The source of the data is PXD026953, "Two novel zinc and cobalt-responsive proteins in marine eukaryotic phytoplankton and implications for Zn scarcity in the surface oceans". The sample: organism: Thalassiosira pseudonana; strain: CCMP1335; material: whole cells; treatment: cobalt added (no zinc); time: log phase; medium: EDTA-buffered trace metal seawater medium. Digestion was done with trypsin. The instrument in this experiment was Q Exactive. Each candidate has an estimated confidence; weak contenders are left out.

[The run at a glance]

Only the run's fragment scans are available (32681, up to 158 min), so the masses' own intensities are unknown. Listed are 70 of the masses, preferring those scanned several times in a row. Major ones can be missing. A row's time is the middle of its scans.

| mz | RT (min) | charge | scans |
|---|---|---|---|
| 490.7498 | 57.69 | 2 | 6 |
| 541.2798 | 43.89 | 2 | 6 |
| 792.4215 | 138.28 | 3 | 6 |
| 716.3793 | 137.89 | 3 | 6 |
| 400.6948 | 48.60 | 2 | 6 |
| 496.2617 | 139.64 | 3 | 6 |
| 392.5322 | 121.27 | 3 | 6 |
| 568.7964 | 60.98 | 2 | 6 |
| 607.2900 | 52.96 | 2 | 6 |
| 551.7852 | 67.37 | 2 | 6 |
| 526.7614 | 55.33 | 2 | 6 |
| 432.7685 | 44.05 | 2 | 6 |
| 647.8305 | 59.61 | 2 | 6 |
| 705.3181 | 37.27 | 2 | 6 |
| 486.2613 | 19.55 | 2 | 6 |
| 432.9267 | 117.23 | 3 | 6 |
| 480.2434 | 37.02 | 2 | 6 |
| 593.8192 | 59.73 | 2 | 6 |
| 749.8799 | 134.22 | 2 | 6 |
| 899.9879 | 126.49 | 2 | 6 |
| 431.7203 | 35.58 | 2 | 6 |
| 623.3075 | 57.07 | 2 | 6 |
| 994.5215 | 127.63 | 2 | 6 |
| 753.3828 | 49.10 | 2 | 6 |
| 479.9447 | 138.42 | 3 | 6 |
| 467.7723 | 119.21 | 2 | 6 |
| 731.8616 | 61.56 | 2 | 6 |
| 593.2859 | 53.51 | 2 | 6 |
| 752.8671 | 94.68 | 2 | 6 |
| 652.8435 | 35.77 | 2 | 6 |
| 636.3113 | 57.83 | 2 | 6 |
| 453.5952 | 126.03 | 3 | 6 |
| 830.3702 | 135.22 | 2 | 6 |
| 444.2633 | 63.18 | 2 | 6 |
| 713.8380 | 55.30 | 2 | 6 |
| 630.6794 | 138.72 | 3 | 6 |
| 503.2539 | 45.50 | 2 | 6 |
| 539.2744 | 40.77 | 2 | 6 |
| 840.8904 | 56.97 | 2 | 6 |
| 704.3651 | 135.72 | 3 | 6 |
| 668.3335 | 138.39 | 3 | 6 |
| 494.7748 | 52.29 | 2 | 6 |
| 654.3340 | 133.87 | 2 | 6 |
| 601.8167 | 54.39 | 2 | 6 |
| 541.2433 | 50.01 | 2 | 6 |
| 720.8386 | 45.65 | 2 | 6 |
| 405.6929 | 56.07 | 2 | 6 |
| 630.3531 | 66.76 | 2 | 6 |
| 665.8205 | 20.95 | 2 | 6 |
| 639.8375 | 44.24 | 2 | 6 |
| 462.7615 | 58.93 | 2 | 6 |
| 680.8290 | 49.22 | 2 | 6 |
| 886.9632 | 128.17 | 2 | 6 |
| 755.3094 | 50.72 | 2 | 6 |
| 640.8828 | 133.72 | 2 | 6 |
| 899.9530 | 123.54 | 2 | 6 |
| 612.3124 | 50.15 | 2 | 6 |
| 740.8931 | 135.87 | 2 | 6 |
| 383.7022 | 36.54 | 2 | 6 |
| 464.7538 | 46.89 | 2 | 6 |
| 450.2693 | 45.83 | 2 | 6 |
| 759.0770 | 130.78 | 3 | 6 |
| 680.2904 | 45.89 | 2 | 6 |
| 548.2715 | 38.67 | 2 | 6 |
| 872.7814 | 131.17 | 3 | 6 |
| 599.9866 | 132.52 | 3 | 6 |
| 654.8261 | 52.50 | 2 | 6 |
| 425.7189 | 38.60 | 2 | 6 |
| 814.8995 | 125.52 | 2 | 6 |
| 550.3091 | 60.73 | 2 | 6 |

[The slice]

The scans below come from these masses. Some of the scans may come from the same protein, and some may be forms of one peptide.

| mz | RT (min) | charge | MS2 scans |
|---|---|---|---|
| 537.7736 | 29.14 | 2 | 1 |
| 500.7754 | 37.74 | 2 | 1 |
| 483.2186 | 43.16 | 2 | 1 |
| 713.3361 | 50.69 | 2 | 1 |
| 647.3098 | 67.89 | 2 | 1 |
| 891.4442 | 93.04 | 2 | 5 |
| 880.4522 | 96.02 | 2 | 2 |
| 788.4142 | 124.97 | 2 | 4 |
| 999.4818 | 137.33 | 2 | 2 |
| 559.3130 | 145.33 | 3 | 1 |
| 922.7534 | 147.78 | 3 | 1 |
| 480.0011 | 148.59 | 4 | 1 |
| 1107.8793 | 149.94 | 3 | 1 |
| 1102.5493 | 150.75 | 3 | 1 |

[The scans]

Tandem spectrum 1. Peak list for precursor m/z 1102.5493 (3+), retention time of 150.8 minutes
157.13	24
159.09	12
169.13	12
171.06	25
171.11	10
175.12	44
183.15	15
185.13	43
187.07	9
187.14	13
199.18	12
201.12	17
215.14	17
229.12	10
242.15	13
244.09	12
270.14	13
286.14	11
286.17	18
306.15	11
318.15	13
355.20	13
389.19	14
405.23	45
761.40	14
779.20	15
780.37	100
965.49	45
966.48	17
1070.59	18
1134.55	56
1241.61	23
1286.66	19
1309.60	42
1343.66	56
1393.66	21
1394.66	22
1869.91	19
Peaks accounted for: 175.12 -> y1 +R; 405.23 -> y3 +VM; 780.37 -> y6 +PYD; 965.49 -> y8 +GK; 1309.60 -> y11 +NDD; 185.13 -> b2 +AL; 286.17 -> b3 +T; 355.20 -> b4-H2O; 157.13 -> a2; 171.11 -> int IG; 187.14 -> int LT-CO; 201.12 -> int DI-CO; 215.14 -> int LT; 229.12 -> int DI; 286.14 -> int IGD; 306.15 -> int FTG
Candidates:
#1 ALTSFTGFTIGDILAQNFVNDDGKPYDVMR [0.90]
Source protein: Mpv17-like protein (THAPSDRAFT_31705, B8BUR3, Thalassiosira pseudonana)

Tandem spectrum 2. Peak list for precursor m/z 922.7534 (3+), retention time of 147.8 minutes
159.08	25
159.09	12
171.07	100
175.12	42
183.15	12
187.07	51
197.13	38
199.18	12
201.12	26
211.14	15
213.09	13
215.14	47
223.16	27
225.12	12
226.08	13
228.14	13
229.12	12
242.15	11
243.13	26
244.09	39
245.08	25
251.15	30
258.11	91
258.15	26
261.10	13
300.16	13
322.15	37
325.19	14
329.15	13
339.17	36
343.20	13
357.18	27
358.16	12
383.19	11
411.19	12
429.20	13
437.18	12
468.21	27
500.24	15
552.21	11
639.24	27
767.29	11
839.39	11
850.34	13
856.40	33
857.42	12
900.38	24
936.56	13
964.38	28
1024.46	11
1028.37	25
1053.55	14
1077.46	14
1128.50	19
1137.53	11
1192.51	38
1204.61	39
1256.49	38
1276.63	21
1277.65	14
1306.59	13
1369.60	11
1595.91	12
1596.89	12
Peaks accounted for: 175.12 -> y1 +R; 322.15 -> y2 +M[Oxidation]; 437.18 -> y3 +D; 552.21 -> y4 +D; 639.24 -> y5 +S; 767.29 -> y6 +Q; 1028.37 -> y8 +NM[Oxidation]; 1256.49 -> y10 +DL; 1369.60 -> y11 +I; 243.13 -> b2 +EL; 357.18 -> b3 +N; 856.40 -> b8; 258.15 -> y2-CH4SO; 850.34 -> y7-CH4SO; 964.38 -> y8-CH4SO; 1077.46 -> y9-CH4SO; 225.12 -> b2-H2O; 339.17 -> b3-H2O; 468.21 -> b4-H2O; 839.39 -> b8-NH3; 215.14 -> a2; 258.11 -> int DAA; 300.16 -> int LDA; 358.16 -> int ELD; 429.20 -> int ELDA
Candidates:
#1 ELNELDAAIEDALIDLNM[Oxidation]QSDDM[Oxidation]R [0.99]
Source protein: chitin synthase (THAPS_263298, B5YNX7, Thalassiosira pseudonana)

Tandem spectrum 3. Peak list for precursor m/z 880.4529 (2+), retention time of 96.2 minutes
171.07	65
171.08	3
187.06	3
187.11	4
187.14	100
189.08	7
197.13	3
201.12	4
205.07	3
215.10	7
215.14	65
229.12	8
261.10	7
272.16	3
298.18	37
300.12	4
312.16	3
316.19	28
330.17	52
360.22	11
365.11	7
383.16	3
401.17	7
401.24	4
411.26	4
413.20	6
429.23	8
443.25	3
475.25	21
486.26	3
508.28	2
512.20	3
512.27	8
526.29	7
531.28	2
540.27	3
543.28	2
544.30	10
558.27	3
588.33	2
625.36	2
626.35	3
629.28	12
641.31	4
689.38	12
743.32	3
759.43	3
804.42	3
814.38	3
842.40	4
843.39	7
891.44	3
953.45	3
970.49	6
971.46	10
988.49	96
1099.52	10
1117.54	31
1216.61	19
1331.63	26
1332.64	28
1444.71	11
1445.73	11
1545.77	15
Peaks accounted for: 360.22 -> y3 +NVK; 475.25 -> y4 +D; 588.33 -> y5 +I; 689.38 -> y6 +T; 804.42 -> y7 +D; 891.44 -> y8 +S; 988.49 -> y9 +P; 1117.54 -> y10 +E; 1216.61 -> y11 +V; 1331.63 -> y12 +D; 1444.71 -> y13 +L; 1545.77 -> y14 +T; 215.14 -> b2 +TI; 316.19 -> b3 +T; 544.30 -> b5 +LD; 970.49 -> y9-H2O; 971.46 -> y9-NH3; 1099.52 -> y10-H2O; 197.13 -> b2-H2O; 298.18 -> b3-H2O; 411.26 -> b4-H2O; 526.29 -> b5-H2O; 625.36 -> b6-H2O; 187.14 -> a2; 187.11 -> int DV-CO; 201.12 -> int LD-CO; 215.10 -> int DV; 229.12 -> int LD; 300.12 -> int PSD; 312.16 -> int TLD-H2O; 330.17 -> int TLD; 401.17 -> int PSDT; 413.20 -> int VEPS; 429.23 -> int TLDV; 443.25 -> int ITLD; 629.28 -> int PSDTID; 1332.64 -> y12 13C
Candidates:
#1 TITLDVEPSDTIDNVK [0.99]
Source protein: Ubiquitin-like domain-containing protein (THAPSDRAFT_40669, B8C272, Thalassiosira pseudonana)

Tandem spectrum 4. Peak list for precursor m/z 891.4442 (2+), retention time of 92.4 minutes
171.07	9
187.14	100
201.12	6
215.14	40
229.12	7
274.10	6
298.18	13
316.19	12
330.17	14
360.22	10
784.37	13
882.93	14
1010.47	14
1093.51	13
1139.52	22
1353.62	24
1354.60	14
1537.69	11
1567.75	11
Peaks accounted for: 360.22 -> y3 +NVK; 1010.47 -> y9; 1139.52 -> y10 +E; 1353.62 -> y12 +DV; 1567.75 -> y14 +TL; 784.37 -> y14 2+; 215.14 -> b2 +TI; 316.19 -> b3 +T; 1093.51 -> b10; 298.18 -> b3-H2O; 187.14 -> a2; 882.93 -> prec-NH3 2+; 201.12 -> int LD-CO; 229.12 -> int LD; 330.17 -> int TLD
Candidates:
#1 TITLDVEPSDTIDNVK and a sodium ion in place of a proton (+21.982 Da), position not fixed by the fragments [0.40]
Source protein: Ubiquitin-like domain-containing protein (THAPSDRAFT_40669, B8C272, Thalassiosira pseudonana), if the peptide is right

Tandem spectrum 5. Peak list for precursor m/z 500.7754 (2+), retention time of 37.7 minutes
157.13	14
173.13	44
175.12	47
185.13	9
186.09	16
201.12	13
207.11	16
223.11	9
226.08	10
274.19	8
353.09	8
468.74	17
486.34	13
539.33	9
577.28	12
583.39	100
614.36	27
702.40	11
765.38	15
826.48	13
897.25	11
Peaks accounted for: 175.12 -> y1 +R; 274.19 -> y2 +V; 486.34 -> y4 +IV; 583.39 -> y5 +P; 826.48 -> y7 +NE
Candidates:
#1 SSNEPIVVR [0.99]
Source protein: PLD phosphodiesterase domain-containing protein (THAPS_7024, B5YN52, Thalassiosira pseudonana)

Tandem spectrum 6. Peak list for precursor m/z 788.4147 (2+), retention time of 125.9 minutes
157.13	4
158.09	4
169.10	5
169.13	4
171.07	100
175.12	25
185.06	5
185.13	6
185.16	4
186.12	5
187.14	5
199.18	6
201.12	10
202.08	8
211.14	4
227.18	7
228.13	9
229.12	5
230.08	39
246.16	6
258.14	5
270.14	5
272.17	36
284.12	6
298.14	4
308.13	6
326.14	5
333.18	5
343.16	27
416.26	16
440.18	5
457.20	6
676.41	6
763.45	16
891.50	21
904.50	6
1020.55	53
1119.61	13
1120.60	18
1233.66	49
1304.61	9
Peaks accounted for: 175.12 -> y1 +R; 246.16 -> y2 +A; 416.26 -> y4 +GI; 676.41 -> y6 +FL; 763.45 -> y7 +S; 891.50 -> y8 +Q; 1020.55 -> y9 +E; 1119.61 -> y10 +V; 1233.66 -> y11 +N; 230.08 -> b2 +ND; 343.16 -> b3 +I; 457.20 -> b4 +N; 158.09 -> y1-NH3; 326.14 -> b3-NH3; 440.18 -> b4-NH3; 202.08 -> a2; 157.13 -> int IA-CO; 185.13 -> int IA; 201.12 -> int DI-CO; 228.13 -> int IN; 229.12 -> int DI
Candidates:
#1 NDINVEQSFLGIAR [0.99]
Source protein: Rab-type small G protein (TpSec4b, B8BY77, Thalassiosira pseudonana)

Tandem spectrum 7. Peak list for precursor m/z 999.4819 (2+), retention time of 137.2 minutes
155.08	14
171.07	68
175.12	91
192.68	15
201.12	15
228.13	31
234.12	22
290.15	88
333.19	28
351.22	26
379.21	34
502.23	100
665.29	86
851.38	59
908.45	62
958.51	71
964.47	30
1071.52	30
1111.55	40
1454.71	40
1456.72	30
Peaks accounted for: 175.12 -> y1 +R; 290.15 -> y2 +D; 502.23 -> y4 +PD; 665.29 -> y5 +Y; 851.38 -> y7 +SV; 964.47 -> y8 +L; 1111.55 -> y9 +F; 1454.71 -> y12 +TEL; 228.13 -> b2 +LN; 201.12 -> int LS
Candidates:
#1 LNEDATELFLSVYPDDR at M+1 [0.99]
Source protein: chitin synthase (THAPS_263298, B5YNX7, Thalassiosira pseudonana)

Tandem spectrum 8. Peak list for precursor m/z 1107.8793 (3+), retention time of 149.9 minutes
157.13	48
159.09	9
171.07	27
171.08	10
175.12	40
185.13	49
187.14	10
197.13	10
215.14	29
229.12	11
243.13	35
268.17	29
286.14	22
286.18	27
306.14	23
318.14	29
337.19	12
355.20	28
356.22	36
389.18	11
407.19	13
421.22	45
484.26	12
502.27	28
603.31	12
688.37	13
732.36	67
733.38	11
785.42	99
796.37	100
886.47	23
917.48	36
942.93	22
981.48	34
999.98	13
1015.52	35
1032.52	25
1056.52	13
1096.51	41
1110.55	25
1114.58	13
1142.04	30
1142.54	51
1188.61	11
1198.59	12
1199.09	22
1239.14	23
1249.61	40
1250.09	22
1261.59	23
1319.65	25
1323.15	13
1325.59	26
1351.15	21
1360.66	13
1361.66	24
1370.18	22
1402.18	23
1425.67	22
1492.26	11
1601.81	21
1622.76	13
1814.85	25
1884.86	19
Relative to scan 1, this peptide measures about 15.99 Da heavier. The peaks in common include scan 1's b2, b3 and y1. Moved by the same mass: scan 1's y3 to 421.22, y6 to 796.37, y8 to 981.48, y11 to 1325.59.
Peaks accounted for: 175.12 -> y1 +R; 421.22 -> y3 +VM[Oxidation]; 796.37 -> y6 +PYD; 981.48 -> y8 +GK; 1096.51 -> y9 +D; 1325.59 -> y11 +ND; 1884.86 -> y16; 942.93 -> y16 2+; 1142.04 -> y20 2+; 1198.59 -> y21 2+ +I; 1351.15 -> y24 2+ +GFT; 185.13 -> b2 +AL; 286.18 -> b3 +T; 1032.52 -> y9-CH4SO; 1261.59 -> y11-CH4SO; 1360.66 -> y12-CH4SO; 268.17 -> b3-H2O; 355.20 -> b4-H2O; 502.27 -> b5-H2O; 603.31 -> b6-H2O; 157.13 -> a2; 286.14 -> int IGD; 306.14 -> int FTG; 407.19 -> int TGFT; 1142.54 -> y20 2+ 13C; 1199.09 -> y21 2+ 13C
Candidates:
#1 ALTSFTGFTIGDILAQNFVNDDGKPYDVM[Oxidation]R [0.90]
Source protein: Mpv17-like protein (THAPSDRAFT_31705, B8BUR3, Thalassiosira pseudonana)

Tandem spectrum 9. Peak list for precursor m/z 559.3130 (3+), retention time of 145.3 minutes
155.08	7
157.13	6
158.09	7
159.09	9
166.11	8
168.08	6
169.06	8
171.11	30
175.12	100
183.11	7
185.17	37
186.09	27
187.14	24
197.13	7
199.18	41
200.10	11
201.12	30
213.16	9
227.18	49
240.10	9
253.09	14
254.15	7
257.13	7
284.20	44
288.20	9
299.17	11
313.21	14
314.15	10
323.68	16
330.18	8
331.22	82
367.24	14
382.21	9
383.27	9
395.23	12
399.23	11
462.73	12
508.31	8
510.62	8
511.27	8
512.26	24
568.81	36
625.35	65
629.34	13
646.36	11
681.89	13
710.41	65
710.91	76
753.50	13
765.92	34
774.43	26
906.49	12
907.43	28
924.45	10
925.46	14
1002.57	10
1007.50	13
Peaks accounted for: 175.12 -> y1 +R; 331.22 -> y2 +R; 166.11 -> y2 2+; 646.36 -> y5 +VTD; 323.68 -> y5 2+; 924.45 -> y7 +YD; 462.73 -> y7 2+; 512.26 -> y8 2+ +V; 568.81 -> y9 2+ +L; 625.35 -> y10 2+ +L; 681.89 -> y11 2+ +I; 710.41 -> y12 2+ +G; 774.43 -> y13 2+ +Q; 257.13 -> b3 +GAQ; 314.15 -> b4 +G; 158.09 -> y1-NH3; 313.21 -> y2-H2O; 629.34 -> y5-NH3; 907.43 -> y7-NH3; 765.92 -> y13-NH3 2+; 240.10 -> b3-NH3; 171.11 -> int GI; 183.11 -> int VT-H2O; 185.17 -> int LV-CO; 186.09 -> int QG; 199.18 -> int IL-CO; 200.10 -> int AQ; 201.12 -> int VT; 213.16 -> int LV; 227.18 -> int IL; 284.20 -> int GIL; 299.17 -> int QGI; 710.91 -> y12 2+ 13C
Candidates:
#1 GAQGILLVYDVTDRR [0.90]
Source protein: Rab-type small G protein (TpSec4b, B8BY77, Thalassiosira pseudonana)

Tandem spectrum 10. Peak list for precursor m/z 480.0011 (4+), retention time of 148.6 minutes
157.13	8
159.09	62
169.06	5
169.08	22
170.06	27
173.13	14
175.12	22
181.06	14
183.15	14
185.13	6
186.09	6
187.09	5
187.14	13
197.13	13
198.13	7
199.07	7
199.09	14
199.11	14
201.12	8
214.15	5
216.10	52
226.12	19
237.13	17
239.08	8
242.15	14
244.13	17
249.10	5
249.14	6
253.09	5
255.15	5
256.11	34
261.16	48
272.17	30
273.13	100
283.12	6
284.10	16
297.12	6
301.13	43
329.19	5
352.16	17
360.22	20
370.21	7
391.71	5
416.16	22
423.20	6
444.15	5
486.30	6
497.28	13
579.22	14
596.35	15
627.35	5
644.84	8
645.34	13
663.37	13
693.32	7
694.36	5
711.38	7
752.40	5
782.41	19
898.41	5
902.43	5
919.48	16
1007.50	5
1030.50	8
Peaks accounted for: 261.16 -> y2 +NK; 360.22 -> y3 +V; 497.28 -> y4 +H; 249.14 -> y4 2+; 596.35 -> y5 +V; 711.38 -> y6 +D; 782.41 -> y7 +A; 391.71 -> y7 2+; 919.48 -> y8 +H; 644.84 -> y11 2+ +IQQ; 301.13 -> b2 +NW; 244.13 -> y2-NH3; 694.36 -> y6-NH3; 902.43 -> y8-NH3; 1030.50 -> y9-NH3; 283.12 -> b2-H2O; 284.10 -> b2-NH3; 273.13 -> a2; 173.13 -> int IS-CO; 201.12 -> int IS; 214.15 -> int QI-CO; 216.10 -> int SQ; 237.13 -> int VH; 242.15 -> int QI; 352.16 -> int DVH; 370.21 -> int QIQ; 423.20 -> int HADV; 159.09 -> immonium W
Candidates:
#1 NWISQIQQHADVHVNK [0.99]
Source protein: Rab-type small G protein (TpSec4b, B8BY77, Thalassiosira pseudonana)

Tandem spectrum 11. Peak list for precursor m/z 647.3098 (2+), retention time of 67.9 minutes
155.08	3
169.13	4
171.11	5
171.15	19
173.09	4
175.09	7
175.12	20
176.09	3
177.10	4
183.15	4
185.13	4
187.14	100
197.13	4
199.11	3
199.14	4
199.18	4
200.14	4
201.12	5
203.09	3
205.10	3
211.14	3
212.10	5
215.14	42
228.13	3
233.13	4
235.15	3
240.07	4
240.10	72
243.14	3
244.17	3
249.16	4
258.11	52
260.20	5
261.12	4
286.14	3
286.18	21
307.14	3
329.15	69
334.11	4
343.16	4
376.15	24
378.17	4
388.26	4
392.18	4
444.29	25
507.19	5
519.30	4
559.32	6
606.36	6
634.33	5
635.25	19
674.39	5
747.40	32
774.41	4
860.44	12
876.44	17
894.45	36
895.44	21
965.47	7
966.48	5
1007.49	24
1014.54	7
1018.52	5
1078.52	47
Peaks accounted for: 260.20 -> y2 +IK; 388.26 -> y3 +Q; 519.30 -> y4 +M; 634.33 -> y5 +D; 894.45 -> y7 +PY; 965.47 -> y8 +A; 258.11 -> b2 +[Acetyl]-SQ; 329.15 -> b3 +A; 876.44 -> y7-H2O; 1018.52 -> y9-H2O; 240.10 -> b2-H2O; 376.15 -> int PYD; 507.19 -> int PYDM; 635.25 -> int PYDMQ
Candidates:
#1 [Acetyl]-SQAAPYDMQIK [0.99]
Source protein: Rab-type small G protein (TpSec4b, B8BY77, Thalassiosira pseudonana)
Looks chimeric with: TIAMESTDGLVR, charge 2, m/z 646.83; its peaks: 175.12 -> y1; 215.14 -> b2; 286.18 -> b3; 444.29 -> y4; 559.32 -> y5; 747.40 -> y7; 1007.49 -> y9; 1078.52 -> y10

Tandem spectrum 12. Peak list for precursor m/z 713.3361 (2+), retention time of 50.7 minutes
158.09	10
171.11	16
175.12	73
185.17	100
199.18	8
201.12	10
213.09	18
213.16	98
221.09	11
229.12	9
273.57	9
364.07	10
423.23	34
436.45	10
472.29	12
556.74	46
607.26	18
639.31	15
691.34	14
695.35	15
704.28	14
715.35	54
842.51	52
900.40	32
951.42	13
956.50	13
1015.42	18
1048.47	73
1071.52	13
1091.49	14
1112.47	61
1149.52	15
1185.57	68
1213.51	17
Peaks accounted for: 175.12 -> y1 +R; 423.23 -> y3 +FT; 639.31 -> y5 +TD; 900.40 -> y7 +NM[Oxidation]; 1015.42 -> y8 +D; 1112.47 -> y9 +P; 556.74 -> y9 2+; 1213.51 -> y10 +T; 607.26 -> y10 2+; 213.16 -> b2 +VI; 158.09 -> y1-NH3; 1048.47 -> y9-CH4SO; 1149.52 -> y10-CH4SO; 185.17 -> a2; 213.09 -> int PD
Candidates:
#1 VITPDNM[Oxidation]TDFTR [0.99]
Source protein: Histone deacetylase (THAPSDRAFT_41025, B8C5S2, Thalassiosira pseudonana)

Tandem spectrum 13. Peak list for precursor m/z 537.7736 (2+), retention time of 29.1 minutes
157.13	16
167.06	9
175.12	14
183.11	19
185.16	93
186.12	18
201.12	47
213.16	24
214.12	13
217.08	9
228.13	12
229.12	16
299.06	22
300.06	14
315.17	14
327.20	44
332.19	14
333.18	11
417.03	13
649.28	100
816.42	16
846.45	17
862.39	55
Peaks accounted for: 333.18 -> y3 +EGK; 649.28 -> y6 +SND; 862.39 -> y8 +NV; 213.16 -> b2 +VL; 327.20 -> b3 +N; 186.12 -> y2-H2O; 315.17 -> y3-H2O; 185.16 -> a2; 214.12 -> int NV; 228.13 -> int LN
Candidates:
#1 VLNVSNDEGK [0.90]
Source protein: DUF393 domain-containing protein (THAPSDRAFT_24338, B8LBY6, Thalassiosira pseudonana)

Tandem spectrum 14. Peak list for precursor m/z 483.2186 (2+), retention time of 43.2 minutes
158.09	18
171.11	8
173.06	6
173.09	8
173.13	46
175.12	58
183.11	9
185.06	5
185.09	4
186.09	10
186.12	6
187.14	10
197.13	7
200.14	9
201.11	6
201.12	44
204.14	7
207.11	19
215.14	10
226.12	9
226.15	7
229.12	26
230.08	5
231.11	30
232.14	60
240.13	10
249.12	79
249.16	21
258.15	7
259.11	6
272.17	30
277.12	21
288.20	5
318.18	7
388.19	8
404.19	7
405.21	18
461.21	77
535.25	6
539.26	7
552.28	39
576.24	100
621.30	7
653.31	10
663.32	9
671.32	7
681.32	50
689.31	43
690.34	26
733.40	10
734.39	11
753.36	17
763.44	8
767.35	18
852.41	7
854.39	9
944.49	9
Peaks accounted for: 175.12 -> y1 +R; 232.14 -> y2 +G; 404.19 -> y4 +GD; 461.21 -> y5 +G; 576.24 -> y6 +D; 689.31 -> y7 +L; 277.12 -> b2 +EF; 158.09 -> y1-NH3; 671.32 -> y7-H2O; 259.11 -> b2-H2O; 249.12 -> a2; 173.06 -> int DG; 201.12 -> int LD-CO; 229.12 -> int LD; 230.08 -> int DGG
Candidates:
#1 EFLDGGDGR [0.99]
Source protein: phosphoglycerate dehydrogenase (THAPSDRAFT_268970, B8C3X1, Thalassiosira pseudonana)

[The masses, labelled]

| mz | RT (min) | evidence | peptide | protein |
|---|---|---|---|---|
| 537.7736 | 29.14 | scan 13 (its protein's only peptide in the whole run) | VLNVSNDEGK | DUF393 domain-containing protein (B8LBY6) (rests on one peptide) |
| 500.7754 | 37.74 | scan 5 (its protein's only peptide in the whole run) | SSNEPIVVR | PLD phosphodiesterase domain-containing protein (B5YN52) (rests on one peptide) |
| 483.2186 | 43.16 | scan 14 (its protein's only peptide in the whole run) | EFLDGGDGR | phosphoglycerate dehydrogenase (B8C3X1) (rests on one peptide) |
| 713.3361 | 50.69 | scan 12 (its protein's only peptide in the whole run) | VITPDNM[Oxidation]TDFTR | Histone deacetylase (B8C5S2) (rests on one peptide) |
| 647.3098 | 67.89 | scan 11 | [Acetyl]-SQAAPYDMQIK | TpSec4b |
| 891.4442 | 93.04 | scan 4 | TITLDVEPSDTIDNVK, carrying a sodium ion in place of a proton (+21.982 Da) at an undetermined site (only a guess) | Ubiquitin-like domain-containing protein (B8C272), if the peptide is right |
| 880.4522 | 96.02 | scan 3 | TITLDVEPSDTIDNVK | Ubiquitin-like domain-containing protein (B8C272) |
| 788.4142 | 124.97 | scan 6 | NDINVEQSFLGIAR | TpSec4b |
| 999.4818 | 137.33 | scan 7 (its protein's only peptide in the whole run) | LNEDATELFLSVYPDDR at M+1 | chitin synthase (B5YNX7) (rests on one peptide) |
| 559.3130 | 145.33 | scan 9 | GAQGILLVYDVTDRR | TpSec4b |
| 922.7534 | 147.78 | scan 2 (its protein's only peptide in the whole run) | ELNELDAAIEDALIDLNM[Oxidation]QSDDM[Oxidation]R | chitin synthase (B5YNX7) (rests on one peptide) |
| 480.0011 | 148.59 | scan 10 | NWISQIQQHADVHVNK | TpSec4b |
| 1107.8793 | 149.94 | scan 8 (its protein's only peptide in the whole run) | ALTSFTGFTIGDILAQNFVNDDGKPYDVM[Oxidation]R | Mpv17-like protein (B8BUR3) (rests on one peptide) |
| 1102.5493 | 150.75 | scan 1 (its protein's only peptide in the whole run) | ALTSFTGFTIGDILAQNFVNDDGKPYDVMR | Mpv17-like protein (B8BUR3) (rests on one peptide) |

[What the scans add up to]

- Scans 2 and 7: 2 peptides of chitin synthase (THAPS_263298, B5YNX7, Thalassiosira pseudonana). These scans cover residues 47-63 and 271-294 of its 584 residues.
- Scans 6, 9, 10 and 11: 4 peptides of Rab-type small G protein (TpSec4b, B8BY77, Thalassiosira pseudonana). These scans cover residues 2-12, 82-96, 103-118 and 156-169 of its 181 residues.